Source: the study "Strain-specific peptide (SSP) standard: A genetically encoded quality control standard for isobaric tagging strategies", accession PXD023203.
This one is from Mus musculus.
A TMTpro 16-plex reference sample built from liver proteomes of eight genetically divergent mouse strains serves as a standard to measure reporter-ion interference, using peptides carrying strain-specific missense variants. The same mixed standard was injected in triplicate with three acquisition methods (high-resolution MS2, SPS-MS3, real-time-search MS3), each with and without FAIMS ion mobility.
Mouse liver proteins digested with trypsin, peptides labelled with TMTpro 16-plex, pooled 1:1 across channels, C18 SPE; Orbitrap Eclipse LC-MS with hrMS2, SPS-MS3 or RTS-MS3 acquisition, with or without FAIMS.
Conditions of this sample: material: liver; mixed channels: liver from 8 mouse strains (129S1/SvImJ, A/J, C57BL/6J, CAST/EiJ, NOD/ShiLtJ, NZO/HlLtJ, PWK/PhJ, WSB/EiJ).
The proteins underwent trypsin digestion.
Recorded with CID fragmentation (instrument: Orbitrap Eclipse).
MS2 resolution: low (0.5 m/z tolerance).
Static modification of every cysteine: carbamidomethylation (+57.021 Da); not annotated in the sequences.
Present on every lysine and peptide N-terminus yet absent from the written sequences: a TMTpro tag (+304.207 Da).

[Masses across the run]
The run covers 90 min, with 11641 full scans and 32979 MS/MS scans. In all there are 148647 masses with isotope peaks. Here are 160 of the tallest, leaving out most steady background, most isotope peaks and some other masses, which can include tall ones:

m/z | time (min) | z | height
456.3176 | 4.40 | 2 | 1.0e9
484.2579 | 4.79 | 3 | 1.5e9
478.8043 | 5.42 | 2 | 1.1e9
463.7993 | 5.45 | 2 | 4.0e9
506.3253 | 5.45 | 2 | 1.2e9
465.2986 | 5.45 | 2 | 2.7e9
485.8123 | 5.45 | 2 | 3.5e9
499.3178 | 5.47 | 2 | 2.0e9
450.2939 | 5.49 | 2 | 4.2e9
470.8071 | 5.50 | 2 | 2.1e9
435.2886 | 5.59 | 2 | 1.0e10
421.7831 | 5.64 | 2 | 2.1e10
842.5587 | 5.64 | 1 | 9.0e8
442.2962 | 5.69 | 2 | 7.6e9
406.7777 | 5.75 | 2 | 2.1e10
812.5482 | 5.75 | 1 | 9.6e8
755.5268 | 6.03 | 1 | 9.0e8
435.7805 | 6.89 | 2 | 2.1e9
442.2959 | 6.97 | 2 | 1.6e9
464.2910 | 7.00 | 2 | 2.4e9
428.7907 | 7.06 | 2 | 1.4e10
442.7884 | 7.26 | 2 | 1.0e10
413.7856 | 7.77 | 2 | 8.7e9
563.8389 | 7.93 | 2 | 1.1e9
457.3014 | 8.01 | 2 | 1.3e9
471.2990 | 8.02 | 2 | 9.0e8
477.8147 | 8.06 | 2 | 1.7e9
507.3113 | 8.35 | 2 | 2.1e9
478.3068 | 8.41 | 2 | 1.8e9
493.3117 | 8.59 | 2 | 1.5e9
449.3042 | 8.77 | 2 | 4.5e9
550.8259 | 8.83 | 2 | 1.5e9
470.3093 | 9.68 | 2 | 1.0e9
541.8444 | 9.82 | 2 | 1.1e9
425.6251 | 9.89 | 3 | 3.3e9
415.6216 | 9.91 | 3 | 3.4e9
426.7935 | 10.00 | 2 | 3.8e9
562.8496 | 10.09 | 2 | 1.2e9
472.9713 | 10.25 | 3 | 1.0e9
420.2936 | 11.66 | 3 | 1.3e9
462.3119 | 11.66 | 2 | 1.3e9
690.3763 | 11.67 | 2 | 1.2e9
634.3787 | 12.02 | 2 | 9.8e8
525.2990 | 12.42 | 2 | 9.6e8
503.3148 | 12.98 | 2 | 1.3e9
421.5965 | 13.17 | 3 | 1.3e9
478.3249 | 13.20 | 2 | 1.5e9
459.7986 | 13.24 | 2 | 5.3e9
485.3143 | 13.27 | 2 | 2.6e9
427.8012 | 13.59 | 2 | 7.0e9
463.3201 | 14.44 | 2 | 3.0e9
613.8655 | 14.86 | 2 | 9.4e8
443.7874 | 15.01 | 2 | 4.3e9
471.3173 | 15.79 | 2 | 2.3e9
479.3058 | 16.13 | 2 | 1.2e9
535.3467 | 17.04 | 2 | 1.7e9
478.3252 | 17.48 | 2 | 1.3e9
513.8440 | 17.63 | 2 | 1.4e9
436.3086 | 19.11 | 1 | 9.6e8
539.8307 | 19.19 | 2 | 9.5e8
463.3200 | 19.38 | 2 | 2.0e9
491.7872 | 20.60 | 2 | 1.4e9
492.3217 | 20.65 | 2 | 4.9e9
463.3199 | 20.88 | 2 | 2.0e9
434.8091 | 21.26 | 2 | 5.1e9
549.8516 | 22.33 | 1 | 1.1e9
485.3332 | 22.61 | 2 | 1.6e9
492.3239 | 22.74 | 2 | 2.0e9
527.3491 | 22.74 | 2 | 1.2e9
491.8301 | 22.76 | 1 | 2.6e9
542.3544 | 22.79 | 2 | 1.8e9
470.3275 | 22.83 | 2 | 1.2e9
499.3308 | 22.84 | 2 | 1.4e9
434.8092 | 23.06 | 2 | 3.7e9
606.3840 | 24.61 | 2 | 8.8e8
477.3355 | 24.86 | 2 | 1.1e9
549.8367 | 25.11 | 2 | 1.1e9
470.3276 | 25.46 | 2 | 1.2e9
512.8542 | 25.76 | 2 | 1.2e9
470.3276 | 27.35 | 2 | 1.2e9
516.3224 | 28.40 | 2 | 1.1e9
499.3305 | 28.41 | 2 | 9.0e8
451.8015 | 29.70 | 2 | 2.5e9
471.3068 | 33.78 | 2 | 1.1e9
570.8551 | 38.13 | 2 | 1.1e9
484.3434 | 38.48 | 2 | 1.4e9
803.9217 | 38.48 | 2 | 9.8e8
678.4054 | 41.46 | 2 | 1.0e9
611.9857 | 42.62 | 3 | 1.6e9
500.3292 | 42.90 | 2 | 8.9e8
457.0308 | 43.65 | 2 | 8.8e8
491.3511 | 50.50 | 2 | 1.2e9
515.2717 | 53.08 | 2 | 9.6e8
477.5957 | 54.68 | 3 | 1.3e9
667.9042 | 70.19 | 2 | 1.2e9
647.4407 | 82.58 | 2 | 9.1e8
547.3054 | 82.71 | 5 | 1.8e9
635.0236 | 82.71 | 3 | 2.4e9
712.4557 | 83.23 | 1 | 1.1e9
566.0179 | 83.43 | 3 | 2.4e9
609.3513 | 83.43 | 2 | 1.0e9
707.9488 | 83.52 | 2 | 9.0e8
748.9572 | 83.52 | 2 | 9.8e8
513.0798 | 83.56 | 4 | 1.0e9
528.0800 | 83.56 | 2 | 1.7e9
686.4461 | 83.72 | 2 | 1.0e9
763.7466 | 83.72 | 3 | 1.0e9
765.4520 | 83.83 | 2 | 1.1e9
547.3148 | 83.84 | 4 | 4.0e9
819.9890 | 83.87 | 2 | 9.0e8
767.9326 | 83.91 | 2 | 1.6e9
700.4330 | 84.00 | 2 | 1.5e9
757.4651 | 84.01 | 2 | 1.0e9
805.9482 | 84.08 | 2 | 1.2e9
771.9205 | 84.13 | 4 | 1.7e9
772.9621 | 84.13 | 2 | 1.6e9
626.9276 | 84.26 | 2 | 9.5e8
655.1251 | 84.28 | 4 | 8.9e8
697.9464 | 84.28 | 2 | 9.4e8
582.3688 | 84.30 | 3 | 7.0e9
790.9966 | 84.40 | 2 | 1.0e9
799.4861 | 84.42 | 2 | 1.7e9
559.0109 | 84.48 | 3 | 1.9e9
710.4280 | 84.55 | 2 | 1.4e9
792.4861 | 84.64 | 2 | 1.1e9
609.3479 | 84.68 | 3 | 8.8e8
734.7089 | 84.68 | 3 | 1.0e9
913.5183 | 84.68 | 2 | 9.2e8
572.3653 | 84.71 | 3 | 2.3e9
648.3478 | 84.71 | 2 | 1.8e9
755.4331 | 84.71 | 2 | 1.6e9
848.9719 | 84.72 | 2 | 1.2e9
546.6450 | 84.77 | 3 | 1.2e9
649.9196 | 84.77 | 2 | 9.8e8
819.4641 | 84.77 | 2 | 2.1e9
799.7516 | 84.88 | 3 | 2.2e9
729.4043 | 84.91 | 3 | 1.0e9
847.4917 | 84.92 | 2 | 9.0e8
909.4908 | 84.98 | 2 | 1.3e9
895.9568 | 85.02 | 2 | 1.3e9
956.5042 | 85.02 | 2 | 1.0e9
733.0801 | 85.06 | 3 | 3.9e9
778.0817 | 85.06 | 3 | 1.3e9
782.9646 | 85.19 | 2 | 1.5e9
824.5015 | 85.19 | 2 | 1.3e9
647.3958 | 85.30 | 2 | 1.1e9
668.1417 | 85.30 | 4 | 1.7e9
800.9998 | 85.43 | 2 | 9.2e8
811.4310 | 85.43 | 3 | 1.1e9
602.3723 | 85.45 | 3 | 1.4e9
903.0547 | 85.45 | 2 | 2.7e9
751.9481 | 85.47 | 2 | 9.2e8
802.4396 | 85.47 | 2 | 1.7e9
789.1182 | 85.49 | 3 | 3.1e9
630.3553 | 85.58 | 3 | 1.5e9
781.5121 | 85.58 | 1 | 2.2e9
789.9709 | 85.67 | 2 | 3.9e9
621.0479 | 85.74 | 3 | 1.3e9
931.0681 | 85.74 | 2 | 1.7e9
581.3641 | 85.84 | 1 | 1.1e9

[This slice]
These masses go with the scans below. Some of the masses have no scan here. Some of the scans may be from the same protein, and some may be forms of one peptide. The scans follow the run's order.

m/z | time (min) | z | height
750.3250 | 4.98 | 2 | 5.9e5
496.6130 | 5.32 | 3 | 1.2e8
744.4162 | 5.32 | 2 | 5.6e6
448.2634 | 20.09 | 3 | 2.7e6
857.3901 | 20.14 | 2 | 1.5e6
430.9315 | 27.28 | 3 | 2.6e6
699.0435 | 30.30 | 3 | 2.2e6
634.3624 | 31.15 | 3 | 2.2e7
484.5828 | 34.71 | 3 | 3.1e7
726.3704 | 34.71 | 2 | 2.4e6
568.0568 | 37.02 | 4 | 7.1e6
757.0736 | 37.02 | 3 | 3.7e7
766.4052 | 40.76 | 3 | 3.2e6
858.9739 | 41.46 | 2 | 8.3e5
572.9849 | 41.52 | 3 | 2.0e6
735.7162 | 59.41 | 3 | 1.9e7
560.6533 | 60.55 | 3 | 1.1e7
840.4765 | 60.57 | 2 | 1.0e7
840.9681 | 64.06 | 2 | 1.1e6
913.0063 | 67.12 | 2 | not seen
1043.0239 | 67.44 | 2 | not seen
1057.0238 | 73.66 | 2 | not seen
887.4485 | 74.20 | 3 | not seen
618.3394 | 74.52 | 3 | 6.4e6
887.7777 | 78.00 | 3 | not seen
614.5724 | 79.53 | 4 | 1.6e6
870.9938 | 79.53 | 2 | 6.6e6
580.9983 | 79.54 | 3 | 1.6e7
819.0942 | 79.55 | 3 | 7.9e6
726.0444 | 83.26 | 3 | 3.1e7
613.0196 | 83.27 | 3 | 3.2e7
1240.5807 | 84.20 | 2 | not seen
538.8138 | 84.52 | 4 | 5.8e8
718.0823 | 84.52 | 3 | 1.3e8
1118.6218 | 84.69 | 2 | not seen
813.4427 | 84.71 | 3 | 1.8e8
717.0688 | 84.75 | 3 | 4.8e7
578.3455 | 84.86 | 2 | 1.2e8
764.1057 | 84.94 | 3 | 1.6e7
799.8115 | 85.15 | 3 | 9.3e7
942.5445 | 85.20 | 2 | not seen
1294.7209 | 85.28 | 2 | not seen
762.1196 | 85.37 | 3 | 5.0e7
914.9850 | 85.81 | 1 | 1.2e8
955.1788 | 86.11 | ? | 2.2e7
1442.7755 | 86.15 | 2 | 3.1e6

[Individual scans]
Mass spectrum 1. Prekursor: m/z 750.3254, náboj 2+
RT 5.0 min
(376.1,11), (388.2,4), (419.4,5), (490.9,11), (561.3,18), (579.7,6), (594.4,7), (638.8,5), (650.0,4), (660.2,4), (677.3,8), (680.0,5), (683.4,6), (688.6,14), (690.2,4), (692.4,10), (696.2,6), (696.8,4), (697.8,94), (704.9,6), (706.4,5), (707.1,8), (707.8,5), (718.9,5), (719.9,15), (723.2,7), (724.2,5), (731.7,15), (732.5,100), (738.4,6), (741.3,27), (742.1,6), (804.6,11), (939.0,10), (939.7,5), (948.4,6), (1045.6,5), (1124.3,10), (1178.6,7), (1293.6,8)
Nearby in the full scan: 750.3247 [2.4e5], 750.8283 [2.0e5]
Possible peptides:
#1 AGGAGGEGSDDDTS (confidence 99%)
Protein: START domain-containing protein 10 (Stard10, Q9JMD3)
Assigned peaks:
b1 376.1
b4 561.3
y7 696.2
parent-H2O 2+ 741.3
b7 804.6
y10 939.0
b9 948.4
y13 1124.3
b11 1178.6
b12 1293.6

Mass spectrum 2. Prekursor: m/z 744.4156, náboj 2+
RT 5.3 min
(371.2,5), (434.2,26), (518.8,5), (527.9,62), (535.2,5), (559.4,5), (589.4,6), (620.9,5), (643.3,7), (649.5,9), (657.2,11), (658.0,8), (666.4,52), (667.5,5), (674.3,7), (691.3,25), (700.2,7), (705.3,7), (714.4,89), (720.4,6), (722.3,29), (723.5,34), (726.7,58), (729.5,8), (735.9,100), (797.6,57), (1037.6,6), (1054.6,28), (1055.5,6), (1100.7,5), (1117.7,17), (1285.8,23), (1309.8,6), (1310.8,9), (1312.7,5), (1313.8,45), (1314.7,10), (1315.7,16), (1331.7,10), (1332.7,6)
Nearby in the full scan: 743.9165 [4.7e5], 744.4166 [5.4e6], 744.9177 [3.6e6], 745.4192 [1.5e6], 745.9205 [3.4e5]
Possible peptides:
#1 ETRPGSGQPVR (confidence 99%)
Protein: Putative protein-lysine deacylase ABHD14B (Abhd14b, Q8VCR7)
Assigned peaks:
y3 371.2
b1 434.2
y10-H2O 2+ 518.8
y10 2+ 527.9
b2 535.2
b8 2+ 559.4
y6 643.3
b3-NH3 674.3
b3 691.3
y8 797.6
y10-NH3 1037.6
y10 1054.6
y10 13C 1055.5
b8-NH3 1100.7
b8 1117.7
a10 1285.8
b10 1313.8
b10 13C 1314.7

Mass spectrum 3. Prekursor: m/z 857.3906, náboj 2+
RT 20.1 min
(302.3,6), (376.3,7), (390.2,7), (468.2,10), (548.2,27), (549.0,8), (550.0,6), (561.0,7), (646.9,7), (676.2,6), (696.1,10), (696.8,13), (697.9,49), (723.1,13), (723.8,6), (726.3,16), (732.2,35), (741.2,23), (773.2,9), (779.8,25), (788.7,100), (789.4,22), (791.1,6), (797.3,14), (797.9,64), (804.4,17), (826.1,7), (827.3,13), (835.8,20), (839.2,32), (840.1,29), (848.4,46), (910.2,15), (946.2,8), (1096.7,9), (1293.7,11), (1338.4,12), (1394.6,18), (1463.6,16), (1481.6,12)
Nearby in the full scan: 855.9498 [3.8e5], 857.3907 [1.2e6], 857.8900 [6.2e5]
Against scan 1, the neutral mass is about 214.13 Da heavier. Recurring here: scan 1's b1, b7 and b12. Shifted by that mass: scan 1's y7 to 910.2 (y9 here), y13 to 1338.4 (y15 here).
Possible peptides:
#1 AGGAGGEGSDDDTSLT (confidence 90%)
Protein: START domain-containing protein 10 (Stard10, Q9JMD3)
Assigned peaks:
y3-H2O 302.3
b1 376.3
b7 804.4
parent-H2O 2+ 848.4
y9 910.2
y11 1096.7
b12 1293.7
y15 1338.4
b13 1394.6
b14-H2O 1463.6
b14 1481.6

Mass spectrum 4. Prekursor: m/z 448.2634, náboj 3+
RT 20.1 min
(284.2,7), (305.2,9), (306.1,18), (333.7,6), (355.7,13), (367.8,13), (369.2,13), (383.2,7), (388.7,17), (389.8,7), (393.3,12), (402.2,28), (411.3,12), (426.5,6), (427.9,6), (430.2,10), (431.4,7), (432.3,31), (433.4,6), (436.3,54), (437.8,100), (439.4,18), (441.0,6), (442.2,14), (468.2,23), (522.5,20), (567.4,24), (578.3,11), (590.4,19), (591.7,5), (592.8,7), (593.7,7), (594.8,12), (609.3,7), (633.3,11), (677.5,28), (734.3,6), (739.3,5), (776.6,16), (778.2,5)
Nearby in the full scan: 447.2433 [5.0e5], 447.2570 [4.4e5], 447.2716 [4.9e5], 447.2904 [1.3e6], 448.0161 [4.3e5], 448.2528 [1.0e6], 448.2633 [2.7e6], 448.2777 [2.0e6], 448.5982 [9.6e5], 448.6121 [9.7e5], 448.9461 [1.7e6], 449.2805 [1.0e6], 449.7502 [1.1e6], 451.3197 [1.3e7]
Possible peptides:
#1 ASDVVVVHGR (confidence 99%)
Protein: 3-ketoacyl-CoA thiolase B, peroxisomal (Acaa1b, Q8VCH0) (or a close relative)
Assigned peaks:
y5 2+ 284.2
y6 2+ 333.7
y3 369.2
y7 2+ 383.2
b5 2+ 388.7
b6 2+ 437.8
y8 2+ 441.0
parent-H2O 3+ 442.2
y4 468.2
y5 567.4
b3 578.3
b4 677.5
b5 776.6

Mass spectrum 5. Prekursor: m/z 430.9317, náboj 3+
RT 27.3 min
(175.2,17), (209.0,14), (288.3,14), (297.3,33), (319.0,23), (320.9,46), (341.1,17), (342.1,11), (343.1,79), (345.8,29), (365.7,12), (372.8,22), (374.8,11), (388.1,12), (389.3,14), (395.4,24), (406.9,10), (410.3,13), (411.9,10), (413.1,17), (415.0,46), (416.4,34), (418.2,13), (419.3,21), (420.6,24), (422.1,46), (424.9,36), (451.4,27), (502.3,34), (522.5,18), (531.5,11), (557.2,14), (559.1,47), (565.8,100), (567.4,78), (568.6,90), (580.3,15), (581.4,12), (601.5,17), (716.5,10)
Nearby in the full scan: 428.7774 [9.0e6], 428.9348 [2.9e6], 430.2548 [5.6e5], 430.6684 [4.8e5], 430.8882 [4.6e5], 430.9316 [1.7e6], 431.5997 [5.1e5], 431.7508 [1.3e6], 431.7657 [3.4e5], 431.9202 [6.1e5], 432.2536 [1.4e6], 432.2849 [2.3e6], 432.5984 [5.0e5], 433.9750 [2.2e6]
Possible peptides:
#1 NRDVITLR (confidence 99%)
Protein: START domain-containing protein 10 (Stard10, Q9JMD3)
Assigned peaks:
y1 175.2
y2 288.3
b3 2+ 345.8
y3 389.3
b4 2+ 395.4
b1 419.3
parent-H2O 3+ 424.9
y4 or b6 2+ 502.3
b7 2+ 559.1
y5 601.5
y6 716.5

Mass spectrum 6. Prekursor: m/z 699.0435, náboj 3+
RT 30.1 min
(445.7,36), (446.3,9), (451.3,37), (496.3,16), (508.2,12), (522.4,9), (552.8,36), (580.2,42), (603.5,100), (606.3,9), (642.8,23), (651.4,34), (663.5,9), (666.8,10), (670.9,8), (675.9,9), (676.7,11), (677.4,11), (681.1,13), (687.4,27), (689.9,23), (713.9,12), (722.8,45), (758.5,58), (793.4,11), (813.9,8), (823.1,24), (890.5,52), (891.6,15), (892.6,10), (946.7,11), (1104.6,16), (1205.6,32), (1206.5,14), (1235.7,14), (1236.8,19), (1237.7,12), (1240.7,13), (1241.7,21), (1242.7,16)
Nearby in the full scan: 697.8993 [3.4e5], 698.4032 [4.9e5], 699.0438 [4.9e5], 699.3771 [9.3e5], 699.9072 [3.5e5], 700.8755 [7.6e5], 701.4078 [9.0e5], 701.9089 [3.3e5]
Possible peptides:
#1 EEPASGSAATPAAAEK (confidence 90%)
Protein: Myristoylated alanine-rich C-kinase substrate (Marcks, P26645)
Assigned peaks:
y6 2+ 445.7
y1 451.3
y7 2+ 496.3
b9 2+ 552.8
y2 580.2
b10 2+ 603.5
b11-H2O 2+ 642.8
y3 651.4
b12 2+ 687.4
b13-H2O 2+ 713.9
b13 2+ 722.8
b14 2+ 758.5
y5 793.4
b15-H2O 2+ 813.9
y6 890.5
y6 13C 891.6
b9 1104.6
b10 1205.6
b10 13C 1206.5

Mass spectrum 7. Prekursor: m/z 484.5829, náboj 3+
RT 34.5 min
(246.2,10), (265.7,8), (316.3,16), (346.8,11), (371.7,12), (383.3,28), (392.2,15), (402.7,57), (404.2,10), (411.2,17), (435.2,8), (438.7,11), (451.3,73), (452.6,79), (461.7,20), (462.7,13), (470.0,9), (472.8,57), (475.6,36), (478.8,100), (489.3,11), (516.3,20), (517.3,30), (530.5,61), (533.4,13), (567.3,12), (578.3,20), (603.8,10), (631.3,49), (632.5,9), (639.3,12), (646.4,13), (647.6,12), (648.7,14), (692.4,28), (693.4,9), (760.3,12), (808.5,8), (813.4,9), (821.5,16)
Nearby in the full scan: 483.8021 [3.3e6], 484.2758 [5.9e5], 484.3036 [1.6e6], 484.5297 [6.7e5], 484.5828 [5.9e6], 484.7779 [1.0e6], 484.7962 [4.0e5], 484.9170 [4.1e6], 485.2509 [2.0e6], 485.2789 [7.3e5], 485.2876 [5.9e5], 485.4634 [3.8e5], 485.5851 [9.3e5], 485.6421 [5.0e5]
Possible peptides:
#1 SWNETFHAR (confidence 99%)
Protein: ATP synthase peripheral stalk subunit d, mitochondrial (Atp5pd, Q9DCX2)
Assigned peaks:
y2 246.2
y4 2+ 265.7
y5 2+ 316.3
y3 383.3
b1 392.2
b4 2+ 411.2
b5 2+ 461.7
parent-H2O 3+ 478.8
y8 2+ or y4 530.5
b2 578.3
b7 2+ 603.8
y5 631.3
y5 13C 632.5
b8 2+ 639.3
b3 692.4
b3 13C 693.4
y6 760.3
b4 821.5

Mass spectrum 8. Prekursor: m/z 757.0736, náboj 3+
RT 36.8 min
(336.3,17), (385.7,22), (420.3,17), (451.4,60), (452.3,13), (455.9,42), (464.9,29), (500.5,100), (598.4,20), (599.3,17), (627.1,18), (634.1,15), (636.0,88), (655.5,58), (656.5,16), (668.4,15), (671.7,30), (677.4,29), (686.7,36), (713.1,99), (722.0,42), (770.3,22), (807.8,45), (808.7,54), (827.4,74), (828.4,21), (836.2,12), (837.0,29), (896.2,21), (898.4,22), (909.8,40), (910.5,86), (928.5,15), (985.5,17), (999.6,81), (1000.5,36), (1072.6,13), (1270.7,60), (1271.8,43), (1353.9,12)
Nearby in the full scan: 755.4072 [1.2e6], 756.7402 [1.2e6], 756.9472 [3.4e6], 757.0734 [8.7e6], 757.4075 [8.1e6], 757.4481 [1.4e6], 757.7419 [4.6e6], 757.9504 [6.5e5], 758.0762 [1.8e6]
Possible peptides:
#1 THQVSAAPTSSAGDGFK (confidence 99%)
Protein: Sterol carrier protein 2 (Scp2, P32020)
Assigned peaks:
b3 2+ 336.3
b4 2+ or y4 2+ 385.7
y1 451.4
y1 13C 452.3
b6 2+ 464.9
b7 2+ 500.5
y2 598.4
y10-H2O 2+ 627.1
b10-H2O 2+ 634.1
y10 2+ 636.0
y3 655.5
y3 13C 656.5
y11 2+ 671.7
b11-H2O 2+ 677.4
b11 2+ 686.7
b12-H2O 2+ 713.1
b12 2+ 722.0
y4 or b4 770.3
b14 2+ 807.8
y5 827.4
y5 13C 828.4
y6 898.4
b16 2+ 909.8
b6 928.5
y7 985.5
b7 999.6
b7 13C 1000.5
y8 1072.6
y10 1270.7
y10 13C 1271.8

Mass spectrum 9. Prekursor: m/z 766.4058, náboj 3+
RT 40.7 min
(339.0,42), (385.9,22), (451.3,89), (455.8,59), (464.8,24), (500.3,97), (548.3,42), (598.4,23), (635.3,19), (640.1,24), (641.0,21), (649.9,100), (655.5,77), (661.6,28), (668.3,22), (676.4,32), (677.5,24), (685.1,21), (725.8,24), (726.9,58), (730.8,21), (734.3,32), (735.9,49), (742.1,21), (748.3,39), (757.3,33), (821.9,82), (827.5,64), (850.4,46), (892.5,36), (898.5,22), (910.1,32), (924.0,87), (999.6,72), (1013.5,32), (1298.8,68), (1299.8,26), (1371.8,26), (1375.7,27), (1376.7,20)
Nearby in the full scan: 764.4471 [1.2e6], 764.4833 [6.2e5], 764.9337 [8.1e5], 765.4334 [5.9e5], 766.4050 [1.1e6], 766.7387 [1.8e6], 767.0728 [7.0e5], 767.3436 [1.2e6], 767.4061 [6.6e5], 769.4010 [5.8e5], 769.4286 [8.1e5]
Against scan 8, this peptide measures about 28.00 Da heavier. Recurring here: scan 8's b6 2+, b7, b7 2+, y1, y2, y3, y5 and y6. Shifted by that mass, divided by the ion's charge: scan 8's b12 2+ to 735.9, b14 2+ to 821.9, b16 2+ to 924.0, y7 to 1013.5, y10 to 1298.8.
Possible peptides:
#1 THQVSAAPTSS(+27.99)AGDGFK (confidence 70%)
#2 THQVSAAPTS(+27.99)SAGDGFK (confidence 10%)
#3 THQVSAAPT(+27.99)SSAGDGFK (confidence 10%)
The doubt is over which residue is modified.
Protein: Sterol carrier protein 2 (Scp2, P32020)
Assigned peaks (first sequence):
b4 2+ or y4 2+ 385.9
y1 451.3
b6 2+ 464.8
b7 2+ 500.3
y2 598.4
y10 2+ 649.9
y3 655.5
b12-H2O 2+ 726.9
b12 2+ 735.9
b14 2+ 821.9
y5 827.5
b15 2+ 850.4
y6 898.5
b16 2+ 924.0
b7 999.6
y7 1013.5
y10 1298.8
y10 13C 1299.8
a11 1371.8

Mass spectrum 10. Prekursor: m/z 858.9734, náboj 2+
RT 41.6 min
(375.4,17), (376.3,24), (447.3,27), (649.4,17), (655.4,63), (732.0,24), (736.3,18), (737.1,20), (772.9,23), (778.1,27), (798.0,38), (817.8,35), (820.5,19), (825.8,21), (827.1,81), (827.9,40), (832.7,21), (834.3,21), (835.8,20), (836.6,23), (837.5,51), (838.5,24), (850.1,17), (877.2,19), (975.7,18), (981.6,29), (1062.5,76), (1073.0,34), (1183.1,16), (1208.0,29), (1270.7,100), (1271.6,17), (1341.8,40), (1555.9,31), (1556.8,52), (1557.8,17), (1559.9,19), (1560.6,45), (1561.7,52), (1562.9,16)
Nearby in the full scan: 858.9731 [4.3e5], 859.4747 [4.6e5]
Compared with scan 8, the neutral mass is about 552.27 Da lighter. Shared peaks include that scan's y3 and y10. Shifted by that mass: scan 8's b6 to 376.3 (b1 here), b7 to 447.3 (b2 here).
Possible peptides:
#1 AAPTSSAGDGFK (confidence 99%)
Protein: Sterol carrier protein 2 (Scp2, P32020)
Assigned peaks:
b1 376.3
b2 447.3
y3 655.4
parent-H2O 2+ 850.1
b9 1062.5
y10 1270.7
y10 13C 1271.6
y11 1341.8

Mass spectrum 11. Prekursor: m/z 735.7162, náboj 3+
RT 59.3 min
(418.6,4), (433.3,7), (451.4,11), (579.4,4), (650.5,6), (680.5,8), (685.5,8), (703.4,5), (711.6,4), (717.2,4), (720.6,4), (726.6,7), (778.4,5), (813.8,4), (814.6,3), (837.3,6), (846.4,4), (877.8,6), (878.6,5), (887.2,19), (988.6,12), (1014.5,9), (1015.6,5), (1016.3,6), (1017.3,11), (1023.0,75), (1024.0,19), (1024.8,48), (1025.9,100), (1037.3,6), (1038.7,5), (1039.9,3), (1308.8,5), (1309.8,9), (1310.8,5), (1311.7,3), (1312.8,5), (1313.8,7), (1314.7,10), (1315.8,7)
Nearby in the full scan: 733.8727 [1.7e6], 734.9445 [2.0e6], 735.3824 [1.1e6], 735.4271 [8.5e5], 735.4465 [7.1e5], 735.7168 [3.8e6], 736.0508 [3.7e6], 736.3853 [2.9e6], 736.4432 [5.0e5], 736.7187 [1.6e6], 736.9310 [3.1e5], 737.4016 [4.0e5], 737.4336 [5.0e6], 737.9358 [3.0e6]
Possible peptides: no reliable match

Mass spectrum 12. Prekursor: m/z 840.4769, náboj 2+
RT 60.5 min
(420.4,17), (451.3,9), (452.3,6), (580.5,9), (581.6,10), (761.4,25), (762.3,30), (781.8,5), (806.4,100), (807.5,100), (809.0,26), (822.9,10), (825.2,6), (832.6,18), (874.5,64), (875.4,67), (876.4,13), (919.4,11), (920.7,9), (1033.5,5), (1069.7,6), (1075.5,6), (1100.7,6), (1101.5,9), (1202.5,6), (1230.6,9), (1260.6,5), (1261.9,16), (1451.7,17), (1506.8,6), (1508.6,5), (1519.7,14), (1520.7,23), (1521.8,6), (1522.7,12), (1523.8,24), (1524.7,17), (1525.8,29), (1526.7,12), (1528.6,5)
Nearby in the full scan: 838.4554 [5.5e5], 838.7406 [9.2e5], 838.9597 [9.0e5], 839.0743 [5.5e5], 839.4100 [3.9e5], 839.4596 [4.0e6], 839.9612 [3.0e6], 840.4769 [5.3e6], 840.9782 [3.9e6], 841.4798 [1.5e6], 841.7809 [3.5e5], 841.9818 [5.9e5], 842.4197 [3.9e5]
Possible peptides:
#1 DNGGLIPEEK (confidence 98%)
Protein: Cytochrome P450 1A2 (Cyp1a2, P00186)
Assigned peaks:
b1 420.4
y1 451.3
y2 580.5
b5 761.4
y4 806.4
b6 874.5
y5 919.4
b8 1100.7
y9 1260.6

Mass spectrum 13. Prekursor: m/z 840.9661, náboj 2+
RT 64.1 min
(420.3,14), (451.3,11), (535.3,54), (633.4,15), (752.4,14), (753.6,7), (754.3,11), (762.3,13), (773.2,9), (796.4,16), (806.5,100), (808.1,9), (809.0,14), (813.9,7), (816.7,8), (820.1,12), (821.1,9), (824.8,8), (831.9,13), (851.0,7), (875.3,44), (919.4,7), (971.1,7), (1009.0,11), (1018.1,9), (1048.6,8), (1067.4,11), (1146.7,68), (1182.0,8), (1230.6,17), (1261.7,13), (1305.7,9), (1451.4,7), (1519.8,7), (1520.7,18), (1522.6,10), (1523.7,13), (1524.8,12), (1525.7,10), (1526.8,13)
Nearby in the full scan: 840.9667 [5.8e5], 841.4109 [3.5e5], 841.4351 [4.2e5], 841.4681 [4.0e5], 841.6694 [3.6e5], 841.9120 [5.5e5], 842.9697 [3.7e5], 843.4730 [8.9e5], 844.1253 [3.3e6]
Against scan 12, the neutral mass is about 0.98 Da heavier. Recurring here: scan 12's b1, y1, y4 and y5.
Possible peptides:
#1 DN(+0.98)GGLIPEEK (confidence 98%)
Protein: Cytochrome P450 1A2 (Cyp1a2, P00186)
Assigned peaks:
b1 420.3
y1 451.3
b2 535.3
y4 806.5
parent-H2O 2+ 831.9
b6 875.3
y5 919.4
y8 1146.7
b9 1230.6
y9 1261.7

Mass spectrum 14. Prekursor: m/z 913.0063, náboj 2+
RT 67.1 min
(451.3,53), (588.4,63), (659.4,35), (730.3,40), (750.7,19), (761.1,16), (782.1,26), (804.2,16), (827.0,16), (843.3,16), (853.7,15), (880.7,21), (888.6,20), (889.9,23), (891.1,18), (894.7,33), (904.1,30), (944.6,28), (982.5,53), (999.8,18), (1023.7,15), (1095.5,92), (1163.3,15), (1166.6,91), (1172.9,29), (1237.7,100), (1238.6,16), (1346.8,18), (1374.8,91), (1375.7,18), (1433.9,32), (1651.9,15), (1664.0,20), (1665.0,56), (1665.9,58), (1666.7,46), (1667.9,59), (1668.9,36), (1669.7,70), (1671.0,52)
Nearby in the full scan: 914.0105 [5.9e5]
Possible peptides:
#1 SNFEEALAAHK (confidence 99%)
Protein: Protein disulfide-isomerase (P4hb, P09103)
Assigned peaks:
y1 451.3
y2 588.4
y3 659.4
y4 730.3
parent-H2O 2+ 904.1
b6 982.5
b7 1095.5
b8 1166.6
y8 1172.9
b9 1237.7
b9 13C 1238.6
a10 1346.8
b10 1374.8
b10 13C 1375.7
y10 1433.9

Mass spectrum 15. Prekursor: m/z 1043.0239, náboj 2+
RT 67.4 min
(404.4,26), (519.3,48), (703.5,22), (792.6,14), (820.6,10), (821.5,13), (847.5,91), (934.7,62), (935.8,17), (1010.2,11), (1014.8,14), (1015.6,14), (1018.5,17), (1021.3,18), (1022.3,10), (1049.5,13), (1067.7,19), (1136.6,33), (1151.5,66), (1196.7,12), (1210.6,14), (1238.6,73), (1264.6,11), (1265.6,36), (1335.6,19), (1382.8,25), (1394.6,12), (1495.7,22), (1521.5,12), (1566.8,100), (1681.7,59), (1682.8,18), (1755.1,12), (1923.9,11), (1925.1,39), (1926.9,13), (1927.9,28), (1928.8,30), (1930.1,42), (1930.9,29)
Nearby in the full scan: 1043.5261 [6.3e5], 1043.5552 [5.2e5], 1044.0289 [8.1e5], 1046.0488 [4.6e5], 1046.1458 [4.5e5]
Possible peptides:
#1 VDATEESDLAQQYGVR (confidence 99%)
Protein: Protein disulfide-isomerase (P4hb, P09103)
Assigned peaks:
b1 404.4
b2 519.3
a5 792.6
b5 820.6
y7 821.5
y8 934.7
y8 13C 935.8
b7-H2O 1018.5
y9 1049.5
y10 1136.6
b8 1151.5
b9 1264.6
y11 1265.6
b10 1335.6
y12 1394.6
y13 1495.7
y14 1566.8
y15 1681.7
y15 13C 1682.8

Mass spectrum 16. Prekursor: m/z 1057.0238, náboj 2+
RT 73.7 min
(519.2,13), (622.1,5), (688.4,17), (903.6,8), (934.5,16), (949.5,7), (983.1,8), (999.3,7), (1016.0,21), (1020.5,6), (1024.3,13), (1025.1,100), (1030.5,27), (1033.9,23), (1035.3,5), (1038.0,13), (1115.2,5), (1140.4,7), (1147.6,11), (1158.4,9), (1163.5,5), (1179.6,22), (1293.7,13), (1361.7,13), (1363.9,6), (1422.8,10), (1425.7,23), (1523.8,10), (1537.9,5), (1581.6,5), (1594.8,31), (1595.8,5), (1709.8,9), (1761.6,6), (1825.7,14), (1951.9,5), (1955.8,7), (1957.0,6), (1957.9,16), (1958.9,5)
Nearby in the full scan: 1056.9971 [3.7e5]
Compared with scan 15, this peptide measures about 28.00 Da heavier. Shared peaks include scan 15's b2 and y8. Shifted by that mass: scan 15's b8 to 1179.6, b10 to 1363.9, y11 to 1293.7, y12 to 1422.8, y13 to 1523.8.
Possible peptides:
#1 VDATEES(+27.99)DLAQQYGVR (confidence 90%)
Protein: Protein disulfide-isomerase (P4hb, P09103)
Assigned peaks:
b2 519.2
y8 934.5
b6 949.5
y10-NH3 1147.6
b8 1179.6
y11 1293.7
b10 1363.9
y12 1422.8
y13 1523.8
y14 1594.8
y14 13C 1595.8
y15 1709.8

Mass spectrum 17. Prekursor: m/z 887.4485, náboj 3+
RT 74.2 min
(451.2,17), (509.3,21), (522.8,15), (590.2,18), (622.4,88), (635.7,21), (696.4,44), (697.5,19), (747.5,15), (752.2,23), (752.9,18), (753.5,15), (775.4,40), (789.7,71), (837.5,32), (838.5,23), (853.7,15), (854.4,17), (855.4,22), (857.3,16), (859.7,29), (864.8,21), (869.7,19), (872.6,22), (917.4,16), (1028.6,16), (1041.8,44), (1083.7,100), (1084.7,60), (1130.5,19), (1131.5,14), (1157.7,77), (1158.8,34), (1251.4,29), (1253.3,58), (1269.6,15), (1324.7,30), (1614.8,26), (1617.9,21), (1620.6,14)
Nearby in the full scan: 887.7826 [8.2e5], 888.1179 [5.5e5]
Possible peptides:
#1 NGNPNGEGLPHWPEYDQK (confidence 90%)
Protein: Liver carboxylesterase 1 (Ces1, Q8VCC2)
Assigned peaks:
y1 451.2
b8 2+ 522.8
b3 590.2
y7 2+ 635.7
b11 2+ 696.4
y9 2+ 752.2
b12 2+ 789.7
y11 2+ 837.5
y4 857.3
b16 2+ 1041.8
y6 1083.7
y6 13C 1084.7
b9 1157.7
b9 13C 1158.8
y7 1269.6

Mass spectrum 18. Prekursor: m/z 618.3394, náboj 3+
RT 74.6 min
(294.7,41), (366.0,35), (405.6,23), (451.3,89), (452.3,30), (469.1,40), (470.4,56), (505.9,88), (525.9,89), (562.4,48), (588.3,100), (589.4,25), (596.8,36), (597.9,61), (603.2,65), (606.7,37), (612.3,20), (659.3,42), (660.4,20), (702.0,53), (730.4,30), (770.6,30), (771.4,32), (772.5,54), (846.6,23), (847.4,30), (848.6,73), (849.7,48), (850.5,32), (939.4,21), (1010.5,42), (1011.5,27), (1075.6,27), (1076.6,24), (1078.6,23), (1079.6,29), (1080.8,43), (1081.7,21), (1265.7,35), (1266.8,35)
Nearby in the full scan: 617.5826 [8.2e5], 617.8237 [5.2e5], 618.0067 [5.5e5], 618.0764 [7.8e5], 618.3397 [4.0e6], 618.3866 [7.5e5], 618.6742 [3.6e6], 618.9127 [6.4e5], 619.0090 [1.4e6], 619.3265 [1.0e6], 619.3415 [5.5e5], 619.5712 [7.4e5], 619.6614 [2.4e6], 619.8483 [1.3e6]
Against scan 14, this peptide measures about 28.00 Da heavier. The peaks in common include that scan's y1, y2, y3 and y4. Moved by the same mass: that scan's b6 to 1010.5, b9 to 1265.7.
Possible peptides:
#1 S(+27.99)NFEEALAAHK (confidence 90%)
Protein: Protein disulfide-isomerase (P4hb, P09103)
Assigned peaks:
y2 2+ 294.7
y4 2+ 366.0
b4 2+ 405.6
y1 451.3
y1 13C 452.3
b5 2+ 470.4
b6 2+ 505.9
b7 2+ 562.4
y2 588.3
y2 13C 589.4
b8 2+ 597.9
parent-H2O 3+ 612.3
y3 659.3
b10 2+ 702.0
y4 730.4
b5 939.4
b6 1010.5
b6 13C 1011.5
b9 1265.7
b9 13C 1266.8

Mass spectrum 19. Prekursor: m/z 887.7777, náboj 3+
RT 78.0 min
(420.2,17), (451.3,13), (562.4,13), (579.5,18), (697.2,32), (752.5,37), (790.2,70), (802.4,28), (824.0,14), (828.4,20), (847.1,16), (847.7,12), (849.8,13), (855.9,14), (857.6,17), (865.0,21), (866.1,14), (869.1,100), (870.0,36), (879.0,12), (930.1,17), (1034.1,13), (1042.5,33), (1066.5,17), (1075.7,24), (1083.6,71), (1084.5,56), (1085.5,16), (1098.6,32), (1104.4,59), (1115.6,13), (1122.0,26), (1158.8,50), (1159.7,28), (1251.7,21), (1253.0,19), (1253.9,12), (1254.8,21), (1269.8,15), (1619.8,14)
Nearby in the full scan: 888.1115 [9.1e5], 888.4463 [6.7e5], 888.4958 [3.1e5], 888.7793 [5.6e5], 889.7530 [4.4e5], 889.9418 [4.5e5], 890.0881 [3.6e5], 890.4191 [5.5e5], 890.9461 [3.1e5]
Against scan 17, this peptide measures about 0.99 Da heavier. The peaks in common include scan 17's b12 2+, y1, y4, y6, y7 and y9 2+.
Possible peptides:
#1 NGNPN(+0.98)GEGLPHWPEYDQK (confidence 55%)
#2 N(+0.98)GNPNGEGLPHWPEYDQK (confidence 25%)
#3 NGN(+0.98)PNGEGLPHWPEYDQK (confidence 5%)
The doubt is over which residue is modified.
Protein: Liver carboxylesterase 1 (Ces1, Q8VCC2)
Assigned peaks (first sequence):
y1 451.3
a3 or y2-NH3 562.4
y2 579.5
b11 2+ 697.2
y9 2+ 752.5
b12 2+ 790.2
b5 802.4
y4 857.6
b16 2+ 1042.5
y6-NH3 1066.5
y6 1083.6
y6 13C 1084.5
y17 2+ 1122.0
b9 1158.8
b9 13C 1159.7
y7-H2O 1251.7
y7 1269.8

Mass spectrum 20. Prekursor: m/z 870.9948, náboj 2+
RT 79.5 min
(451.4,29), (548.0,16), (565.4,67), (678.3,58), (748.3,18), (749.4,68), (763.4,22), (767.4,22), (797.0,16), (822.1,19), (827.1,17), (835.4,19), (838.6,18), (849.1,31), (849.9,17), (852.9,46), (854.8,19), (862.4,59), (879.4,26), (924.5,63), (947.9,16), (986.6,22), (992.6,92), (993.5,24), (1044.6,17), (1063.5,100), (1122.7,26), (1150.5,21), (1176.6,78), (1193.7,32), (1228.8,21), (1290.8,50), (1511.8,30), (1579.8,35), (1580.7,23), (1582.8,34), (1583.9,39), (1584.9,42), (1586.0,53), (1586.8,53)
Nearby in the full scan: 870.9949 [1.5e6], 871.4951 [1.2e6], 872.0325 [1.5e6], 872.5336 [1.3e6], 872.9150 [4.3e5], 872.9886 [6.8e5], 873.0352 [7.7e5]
Possible peptides:
#1 NEAEMLAINK (confidence 99%)
Protein: Pyrethroid hydrolase Ces2e (Ces2e, Q8BK48)
Assigned peaks:
y1 451.4
y2 565.4
y3 678.3
b4 748.3
y4 749.4
b5 879.4
b6 992.6
b7 1063.5
y7 1122.7
b8 1176.6
y8 1193.7
b9 1290.8

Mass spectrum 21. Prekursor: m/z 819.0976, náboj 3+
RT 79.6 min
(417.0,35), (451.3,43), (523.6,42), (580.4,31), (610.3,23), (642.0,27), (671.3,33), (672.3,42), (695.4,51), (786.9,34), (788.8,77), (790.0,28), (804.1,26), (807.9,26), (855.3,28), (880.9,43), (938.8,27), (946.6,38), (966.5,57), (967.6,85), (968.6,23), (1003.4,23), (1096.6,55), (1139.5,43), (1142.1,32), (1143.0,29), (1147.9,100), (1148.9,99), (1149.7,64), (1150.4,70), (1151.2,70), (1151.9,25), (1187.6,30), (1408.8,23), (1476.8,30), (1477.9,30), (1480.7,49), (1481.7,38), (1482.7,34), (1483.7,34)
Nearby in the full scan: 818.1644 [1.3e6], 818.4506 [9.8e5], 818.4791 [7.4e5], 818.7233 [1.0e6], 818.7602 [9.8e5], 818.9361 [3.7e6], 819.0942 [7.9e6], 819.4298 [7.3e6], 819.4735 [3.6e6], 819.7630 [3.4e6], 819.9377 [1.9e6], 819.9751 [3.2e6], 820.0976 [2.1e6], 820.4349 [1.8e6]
Possible peptides:
#1 CIYINQWQVNHDEK (confidence 99%)
Protein: Cytochrome P450 1A2 (Cyp1a2, P00186)
Assigned peaks:
y4 2+ 417.0
y1 451.3
y2 580.4
b7 2+ 642.0
y3 695.4
b11 2+ 880.9
b12 2+ 938.8
y5 946.6
b13 2+ 1003.4
b6 1096.6

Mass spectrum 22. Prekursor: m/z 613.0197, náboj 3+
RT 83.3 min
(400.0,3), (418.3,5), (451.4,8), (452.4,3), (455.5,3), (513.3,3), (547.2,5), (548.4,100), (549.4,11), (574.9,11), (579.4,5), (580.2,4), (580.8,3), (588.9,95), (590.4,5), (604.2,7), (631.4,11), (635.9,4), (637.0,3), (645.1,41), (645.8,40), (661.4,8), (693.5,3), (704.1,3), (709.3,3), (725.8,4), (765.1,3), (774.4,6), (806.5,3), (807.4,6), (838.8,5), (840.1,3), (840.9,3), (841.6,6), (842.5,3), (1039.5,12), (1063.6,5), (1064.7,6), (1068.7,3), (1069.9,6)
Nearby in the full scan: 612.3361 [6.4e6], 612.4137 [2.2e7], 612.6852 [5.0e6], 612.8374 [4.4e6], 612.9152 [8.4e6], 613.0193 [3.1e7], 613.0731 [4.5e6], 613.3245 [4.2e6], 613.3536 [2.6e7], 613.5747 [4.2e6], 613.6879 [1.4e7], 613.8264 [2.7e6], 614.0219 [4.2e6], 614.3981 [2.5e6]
Possible peptides:
#1 DTSLNGFHIPK (confidence 95%)
Protein: Cytochrome P450 1A2 (Cyp1a2, P00186)
Assigned peaks:
b5 2+ 418.3
y1 451.4
y1 13C 452.4
y2 548.4
y2 13C 549.4
b8 2+ 588.9
b9 2+ 645.1
y3 661.4
b7 1039.5

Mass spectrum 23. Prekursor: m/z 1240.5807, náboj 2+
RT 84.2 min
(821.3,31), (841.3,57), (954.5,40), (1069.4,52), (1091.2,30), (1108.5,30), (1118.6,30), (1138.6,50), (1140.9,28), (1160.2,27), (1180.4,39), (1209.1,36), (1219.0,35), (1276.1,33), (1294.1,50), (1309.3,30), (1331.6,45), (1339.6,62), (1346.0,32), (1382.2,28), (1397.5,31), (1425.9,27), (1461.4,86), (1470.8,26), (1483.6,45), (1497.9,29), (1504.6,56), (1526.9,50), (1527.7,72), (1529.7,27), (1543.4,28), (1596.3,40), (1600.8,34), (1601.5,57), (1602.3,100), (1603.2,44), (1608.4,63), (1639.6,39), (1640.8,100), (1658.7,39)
Possible peptides:
#1 NGSYDIGMACGVESMTLSQR (confidence 60%)
Protein: 3-ketoacyl-CoA thiolase B, peroxisomal (Acaa1b, Q8VCH0), if the peptide is right
Assigned peaks:
b5 841.3
b6 954.5
y14 1526.9
b12 1529.7
y15 1639.6
b13 1658.7

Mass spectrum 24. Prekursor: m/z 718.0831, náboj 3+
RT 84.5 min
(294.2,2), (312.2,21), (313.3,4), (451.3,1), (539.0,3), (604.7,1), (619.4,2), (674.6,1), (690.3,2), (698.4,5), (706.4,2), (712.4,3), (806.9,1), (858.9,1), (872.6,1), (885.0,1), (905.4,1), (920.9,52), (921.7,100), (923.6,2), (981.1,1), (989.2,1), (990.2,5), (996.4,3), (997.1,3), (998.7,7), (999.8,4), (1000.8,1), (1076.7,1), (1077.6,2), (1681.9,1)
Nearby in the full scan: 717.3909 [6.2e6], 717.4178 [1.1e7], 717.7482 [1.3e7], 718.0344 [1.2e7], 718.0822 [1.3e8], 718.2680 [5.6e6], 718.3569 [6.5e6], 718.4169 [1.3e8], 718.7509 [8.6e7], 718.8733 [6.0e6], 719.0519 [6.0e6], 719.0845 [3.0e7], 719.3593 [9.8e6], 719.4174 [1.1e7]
Possible peptides:
#1 NIASMVRPGGLLVIDHR (confidence 90%)
Protein: Glycine N-methyltransferase (Gnmt, Q9QXF8)
Assigned peaks:
y2 312.2
parent-H2O 3+ 712.4
b15 2+ 920.9

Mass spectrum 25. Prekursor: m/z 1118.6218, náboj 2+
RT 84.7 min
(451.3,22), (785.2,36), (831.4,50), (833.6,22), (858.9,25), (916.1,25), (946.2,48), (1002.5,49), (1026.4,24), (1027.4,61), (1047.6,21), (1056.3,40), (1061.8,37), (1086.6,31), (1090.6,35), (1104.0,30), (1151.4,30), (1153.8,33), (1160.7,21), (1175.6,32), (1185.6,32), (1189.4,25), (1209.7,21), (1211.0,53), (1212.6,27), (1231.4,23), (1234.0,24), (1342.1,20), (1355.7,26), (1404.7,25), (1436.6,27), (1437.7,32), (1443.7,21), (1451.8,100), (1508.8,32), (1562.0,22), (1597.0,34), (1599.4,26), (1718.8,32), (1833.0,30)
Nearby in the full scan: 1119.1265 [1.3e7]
Possible peptides:
#1 VNPLGGAIALGHPLGCTGAR picked at isotope +1 (confidence 65%)
Protein: 3-ketoacyl-CoA thiolase B, peroxisomal (Acaa1b, Q8VCH0) (or a close relative), if the peptide is right
Assigned peaks:
b5 785.2
y8 831.4
b8 1026.4
y12 1209.7
b12 1404.7
b14-H2O 1597.0

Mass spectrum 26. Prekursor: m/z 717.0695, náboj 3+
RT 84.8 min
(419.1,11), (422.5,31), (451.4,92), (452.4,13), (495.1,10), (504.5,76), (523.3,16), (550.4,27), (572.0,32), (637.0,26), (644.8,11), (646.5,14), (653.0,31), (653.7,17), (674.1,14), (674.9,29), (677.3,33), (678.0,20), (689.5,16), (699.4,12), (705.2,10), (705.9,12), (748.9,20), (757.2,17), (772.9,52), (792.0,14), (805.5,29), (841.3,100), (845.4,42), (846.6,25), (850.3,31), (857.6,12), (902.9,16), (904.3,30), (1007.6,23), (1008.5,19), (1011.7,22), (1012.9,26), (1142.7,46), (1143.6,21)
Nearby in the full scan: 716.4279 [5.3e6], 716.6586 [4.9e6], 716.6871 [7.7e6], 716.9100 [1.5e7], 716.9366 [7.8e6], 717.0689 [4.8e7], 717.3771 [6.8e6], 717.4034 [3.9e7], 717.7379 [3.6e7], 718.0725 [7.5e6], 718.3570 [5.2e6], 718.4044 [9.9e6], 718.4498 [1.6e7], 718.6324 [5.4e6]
Possible peptides:
#1 FAPPQPAEPWSSVK (confidence 99%)
Protein: Carboxylesterase 1F (Ces1f, Q91WU0) (or a close relative)
Assigned peaks:
y1 451.4
y6 2+ 504.5
b2 523.3
y2 550.4
b8 2+ 572.0
y9 2+ 653.0
b4-H2O 699.4
b5 845.4
b13 2+ 850.3
y6 1007.6
y6 13C 1008.5
b8 1142.7
b8 13C 1143.6

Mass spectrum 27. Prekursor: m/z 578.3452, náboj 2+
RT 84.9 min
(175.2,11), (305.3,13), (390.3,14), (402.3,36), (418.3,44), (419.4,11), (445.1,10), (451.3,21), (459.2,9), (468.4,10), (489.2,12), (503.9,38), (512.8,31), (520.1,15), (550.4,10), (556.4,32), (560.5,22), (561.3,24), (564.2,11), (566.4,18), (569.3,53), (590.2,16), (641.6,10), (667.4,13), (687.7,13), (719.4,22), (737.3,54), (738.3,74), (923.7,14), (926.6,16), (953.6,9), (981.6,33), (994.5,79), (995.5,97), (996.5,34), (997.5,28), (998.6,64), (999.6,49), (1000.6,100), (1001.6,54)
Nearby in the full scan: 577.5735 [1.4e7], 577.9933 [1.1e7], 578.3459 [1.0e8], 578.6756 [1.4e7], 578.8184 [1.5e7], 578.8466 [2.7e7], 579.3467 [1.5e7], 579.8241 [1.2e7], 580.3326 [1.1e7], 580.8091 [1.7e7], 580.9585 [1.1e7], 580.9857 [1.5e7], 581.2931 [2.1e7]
Possible peptides:
#1 LATFPFR (confidence 99%)
Protein: 4-hydroxy-2-oxoglutarate aldolase, mitochondrial (Hoga1, Q9DCU9)
Assigned peaks:
y1 175.2
a1 390.3
b1 418.3
b2 489.2
y4 566.4
parent-H2O 2+ 569.3
b3 590.2
y5 667.4
b4-H2O 719.4
b4 737.3
y6 738.3
b6 981.6

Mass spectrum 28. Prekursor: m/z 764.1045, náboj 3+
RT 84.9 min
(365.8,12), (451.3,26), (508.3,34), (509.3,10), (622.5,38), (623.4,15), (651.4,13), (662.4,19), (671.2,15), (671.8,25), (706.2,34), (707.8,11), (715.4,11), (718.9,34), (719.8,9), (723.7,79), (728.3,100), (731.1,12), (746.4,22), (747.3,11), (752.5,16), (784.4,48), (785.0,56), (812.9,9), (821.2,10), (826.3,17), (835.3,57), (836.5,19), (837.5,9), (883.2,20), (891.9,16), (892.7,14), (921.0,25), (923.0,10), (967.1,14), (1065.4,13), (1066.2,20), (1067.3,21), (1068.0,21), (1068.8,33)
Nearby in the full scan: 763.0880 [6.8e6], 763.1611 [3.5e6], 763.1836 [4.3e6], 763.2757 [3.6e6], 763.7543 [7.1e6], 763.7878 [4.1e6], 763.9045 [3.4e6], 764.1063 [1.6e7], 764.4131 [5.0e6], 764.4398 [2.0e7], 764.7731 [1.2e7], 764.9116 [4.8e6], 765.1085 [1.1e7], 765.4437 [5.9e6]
Possible peptides:
#1 GRPDLYSFTLITNGK (confidence 99%)
Protein: Cytochrome P450 1A2 (Cyp1a2, P00186) (or a close relative)
Assigned peaks:
b4 2+ 365.8
y1 451.3
y2 508.3
y2 13C 509.3
y3 622.5
y3 13C 623.4
b9-H2O 2+ 662.4
b9 2+ 671.8
y10-H2O 2+ 715.4
b10-H2O 2+ 718.9
b10 2+ 728.3
b11 2+ 784.4
b12 2+ 835.3
y5 836.5
y5 13C 837.5
b13 2+ 891.9
b14 2+ 921.0

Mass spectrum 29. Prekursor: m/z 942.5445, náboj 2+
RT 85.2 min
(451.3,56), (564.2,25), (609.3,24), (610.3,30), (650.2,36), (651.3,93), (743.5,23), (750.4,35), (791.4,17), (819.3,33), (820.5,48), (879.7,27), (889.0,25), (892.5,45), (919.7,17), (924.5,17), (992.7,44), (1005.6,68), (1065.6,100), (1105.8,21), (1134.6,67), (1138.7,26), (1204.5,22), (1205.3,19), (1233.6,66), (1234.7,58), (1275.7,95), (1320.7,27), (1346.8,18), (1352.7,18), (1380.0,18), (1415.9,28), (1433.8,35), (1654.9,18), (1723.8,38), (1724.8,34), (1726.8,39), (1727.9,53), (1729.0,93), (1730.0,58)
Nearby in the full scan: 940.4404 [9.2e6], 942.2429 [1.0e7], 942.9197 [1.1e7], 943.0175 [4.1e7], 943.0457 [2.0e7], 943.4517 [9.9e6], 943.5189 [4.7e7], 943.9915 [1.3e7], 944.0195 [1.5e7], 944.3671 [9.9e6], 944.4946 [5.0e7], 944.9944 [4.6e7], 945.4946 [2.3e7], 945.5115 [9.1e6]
Possible peptides:
#1 TEDELLEVSLK (confidence 99%)
Protein: Liver carboxylesterase 1 (Ces1, Q8VCC2)
Assigned peaks:
y1 451.3
y2 564.2
y8-H2O 2+ or y8-NH3 2+ 609.3
b3 650.2
y3 651.3
y4 750.4
y5 879.7
b5 892.5
y6 992.7
b6 1005.6
y7 1105.8
b7 1134.6
b8 1233.6
y8 1234.7
b9 1320.7
b10-H2O 1415.9
b10 1433.8

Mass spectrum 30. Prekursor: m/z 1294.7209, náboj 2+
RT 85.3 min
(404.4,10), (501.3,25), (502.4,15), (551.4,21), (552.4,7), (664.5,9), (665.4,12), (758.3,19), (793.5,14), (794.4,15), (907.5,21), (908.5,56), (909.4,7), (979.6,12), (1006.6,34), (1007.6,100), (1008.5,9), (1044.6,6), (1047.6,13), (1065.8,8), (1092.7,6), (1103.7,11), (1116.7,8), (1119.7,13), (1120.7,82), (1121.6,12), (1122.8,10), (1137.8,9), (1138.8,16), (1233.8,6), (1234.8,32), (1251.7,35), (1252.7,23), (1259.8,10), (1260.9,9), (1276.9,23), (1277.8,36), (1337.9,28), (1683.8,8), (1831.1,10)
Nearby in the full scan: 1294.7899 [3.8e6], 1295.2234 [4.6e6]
Possible peptides:
#1 LASLSEKPPAIDWAYYR (confidence 90%)
Protein: ATP synthase peripheral stalk subunit d, mitochondrial (Atp5pd, Q9DCX2)
Assigned peaks:
y3 501.3
y5 758.3
b14 2+ 1044.6
y10-H2O 1233.8
y10 1251.7
y10 13C 1252.7
b7 1337.9
y11 1683.8
b12 1831.1

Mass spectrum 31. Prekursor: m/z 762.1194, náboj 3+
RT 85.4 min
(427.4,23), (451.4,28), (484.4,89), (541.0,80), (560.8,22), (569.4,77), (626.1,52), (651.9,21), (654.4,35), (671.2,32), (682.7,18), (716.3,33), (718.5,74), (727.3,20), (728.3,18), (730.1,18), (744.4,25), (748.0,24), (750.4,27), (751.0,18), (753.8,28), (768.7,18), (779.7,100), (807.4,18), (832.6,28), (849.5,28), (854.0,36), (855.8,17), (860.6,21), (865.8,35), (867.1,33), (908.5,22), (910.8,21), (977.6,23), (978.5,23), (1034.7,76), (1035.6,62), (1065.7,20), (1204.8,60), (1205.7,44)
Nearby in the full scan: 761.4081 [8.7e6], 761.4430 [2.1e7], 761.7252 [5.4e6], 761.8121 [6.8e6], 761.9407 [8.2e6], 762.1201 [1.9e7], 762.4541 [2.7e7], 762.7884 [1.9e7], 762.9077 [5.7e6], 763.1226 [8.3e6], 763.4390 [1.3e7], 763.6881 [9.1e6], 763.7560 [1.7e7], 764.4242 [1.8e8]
Possible peptides:
#1 VALQHNLGLGGAVVVTLYR (confidence 99%)
Protein: Sterol carrier protein 2 (Scp2, P32020)
Assigned peaks:
b5 2+ 427.4
y3 451.4
b6 2+ 484.4
b7 2+ 541.0
b8 2+ 569.4
b9 2+ 626.1
b10 2+ 654.4
y14 2+ or b4 716.3
b12 2+ 718.5
y6 750.4
y7-NH3 832.6
y7 849.5
b15 2+ 867.1
b16-H2O 2+ 908.5
y9 977.6
y10 1034.7
y10 13C 1035.6
y12 1204.8
y12 13C 1205.7

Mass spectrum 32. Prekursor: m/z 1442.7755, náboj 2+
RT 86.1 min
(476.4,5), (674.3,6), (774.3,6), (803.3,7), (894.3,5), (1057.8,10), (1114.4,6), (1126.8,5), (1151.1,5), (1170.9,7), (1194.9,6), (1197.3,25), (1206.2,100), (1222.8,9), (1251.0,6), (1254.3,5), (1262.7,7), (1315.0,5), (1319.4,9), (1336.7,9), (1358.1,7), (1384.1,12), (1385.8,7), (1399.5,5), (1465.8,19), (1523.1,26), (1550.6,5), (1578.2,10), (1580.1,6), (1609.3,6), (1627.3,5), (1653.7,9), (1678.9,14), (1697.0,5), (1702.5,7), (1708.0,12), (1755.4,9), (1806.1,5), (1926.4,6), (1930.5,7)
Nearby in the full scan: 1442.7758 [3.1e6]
Possible peptides:
#1 GLPPWPQLNQLEQYLEIGLESR (confidence 60%)
Protein: Carboxylesterase 3B (Ces3b, Q8VCU1), if the peptide is right
Assigned peaks:
y6 674.3
y7 803.3
y11 1336.7
b13 1806.1

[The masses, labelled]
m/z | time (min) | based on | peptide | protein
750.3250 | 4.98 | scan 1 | AGGAGGEGSDDDTS | Stard10
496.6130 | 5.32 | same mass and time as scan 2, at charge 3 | ETRPGSGQPVR | Abhd14b
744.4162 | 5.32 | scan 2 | ETRPGSGQPVR | Abhd14b
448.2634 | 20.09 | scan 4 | ASDVVVVHGR | Acaa1b (or a close relative)
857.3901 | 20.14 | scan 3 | AGGAGGEGSDDDTSLT | Stard10
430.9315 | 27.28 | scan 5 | NRDVITLR | Stard10
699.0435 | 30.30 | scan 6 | EEPASGSAATPAAAEK | Marcks
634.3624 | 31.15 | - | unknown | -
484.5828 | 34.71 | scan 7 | SWNETFHAR | Atp5pd
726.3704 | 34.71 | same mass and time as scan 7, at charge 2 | SWNETFHAR | Atp5pd
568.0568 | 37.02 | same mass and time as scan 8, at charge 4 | THQVSAAPTSSAGDGFK | Scp2
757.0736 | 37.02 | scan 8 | THQVSAAPTSSAGDGFK | Scp2
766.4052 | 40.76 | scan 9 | THQVSAAPTSS(+27.99)AGDGFK (site uncertain) | Scp2
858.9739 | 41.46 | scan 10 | AAPTSSAGDGFK | Scp2
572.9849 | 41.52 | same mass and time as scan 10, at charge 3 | AAPTSSAGDGFK | Scp2
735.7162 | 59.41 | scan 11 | unknown | -
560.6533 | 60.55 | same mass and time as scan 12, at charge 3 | DNGGLIPEEK | Cyp1a2
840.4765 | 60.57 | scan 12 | DNGGLIPEEK | Cyp1a2
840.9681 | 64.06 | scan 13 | DN(+0.98)GGLIPEEK | Cyp1a2
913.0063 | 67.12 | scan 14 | SNFEEALAAHK | P4hb
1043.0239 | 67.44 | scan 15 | VDATEESDLAQQYGVR | P4hb
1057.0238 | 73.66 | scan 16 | VDATEES(+27.99)DLAQQYGVR | P4hb
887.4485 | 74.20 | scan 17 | NGNPNGEGLPHWPEYDQK | Ces1
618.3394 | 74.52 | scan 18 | S(+27.99)NFEEALAAHK | P4hb
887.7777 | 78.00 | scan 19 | NGNPN(+0.98)GEGLPHWPEYDQK (site uncertain) | Ces1
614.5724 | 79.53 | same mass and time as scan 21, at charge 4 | CIYINQWQVNHDEK | Cyp1a2
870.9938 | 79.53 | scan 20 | NEAEMLAINK | Ces2e
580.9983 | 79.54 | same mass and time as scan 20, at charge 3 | NEAEMLAINK | Ces2e
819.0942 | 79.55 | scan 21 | CIYINQWQVNHDEK | Cyp1a2
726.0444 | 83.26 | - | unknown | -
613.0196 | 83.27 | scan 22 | DTSLNGFHIPK | Cyp1a2
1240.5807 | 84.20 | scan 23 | NGSYDIGMACGVESMTLSQR (uncertain) | Acaa1b, if the peptide is right
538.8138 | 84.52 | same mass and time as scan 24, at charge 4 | NIASMVRPGGLLVIDHR | Gnmt
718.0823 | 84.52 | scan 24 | NIASMVRPGGLLVIDHR | Gnmt
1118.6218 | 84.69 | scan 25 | VNPLGGAIALGHPLGCTGAR picked at isotope +1 (uncertain) | Acaa1b (or a close relative), if the peptide is right
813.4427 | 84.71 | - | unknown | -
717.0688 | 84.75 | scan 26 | FAPPQPAEPWSSVK | Ces1f (or a close relative)
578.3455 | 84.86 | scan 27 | LATFPFR | Hoga1
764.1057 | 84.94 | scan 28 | GRPDLYSFTLITNGK | Cyp1a2 (or a close relative)
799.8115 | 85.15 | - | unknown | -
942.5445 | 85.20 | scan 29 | TEDELLEVSLK | Ces1
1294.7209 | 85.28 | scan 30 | LASLSEKPPAIDWAYYR | Atp5pd
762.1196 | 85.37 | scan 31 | VALQHNLGLGGAVVVTLYR | Scp2
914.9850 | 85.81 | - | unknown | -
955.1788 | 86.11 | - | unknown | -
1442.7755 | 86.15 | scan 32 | GLPPWPQLNQLEQYLEIGLESR (uncertain) | Ces3b, if the peptide is right

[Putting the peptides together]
- Scans 1, 3 and 5: 3 peptides of START domain-containing protein 10 (Stard10, Q9JMD3). These scans cover residues 127-134 and 276-291 of its 291 residues.
- Scans 7 and 30: 2 peptides of ATP synthase peripheral stalk subunit d, mitochondrial (Atp5pd, Q9DCX2). These scans cover residues 33-58 of its 161 residues.
- Scans 8, 9, 10 and 31: 3 peptides of Sterol carrier protein 2 (Scp2, P32020). These scans cover residues 386-404 and 416-432 of its 547 residues.
- Scans 12, 13, 21, 22 and 28: 4 peptides of Cytochrome P450 1A2 (Cyp1a2, P00186). These scans cover residues 106-120, 295-304, 391-401 and 404-417 of its 513 residues. 1 of the peptides could also come from a close relative.
- Scans 14, 15, 16 and 18: 2 peptides of Protein disulfide-isomerase (P4hb, P09103). These scans cover residues 34-44 and 84-99 of its 509 residues.
- Scans 17, 19 and 29: 2 peptides of Liver carboxylesterase 1 (Ces1, Q8VCC2). These scans cover residues 289-299 and 504-521 of its 565 residues.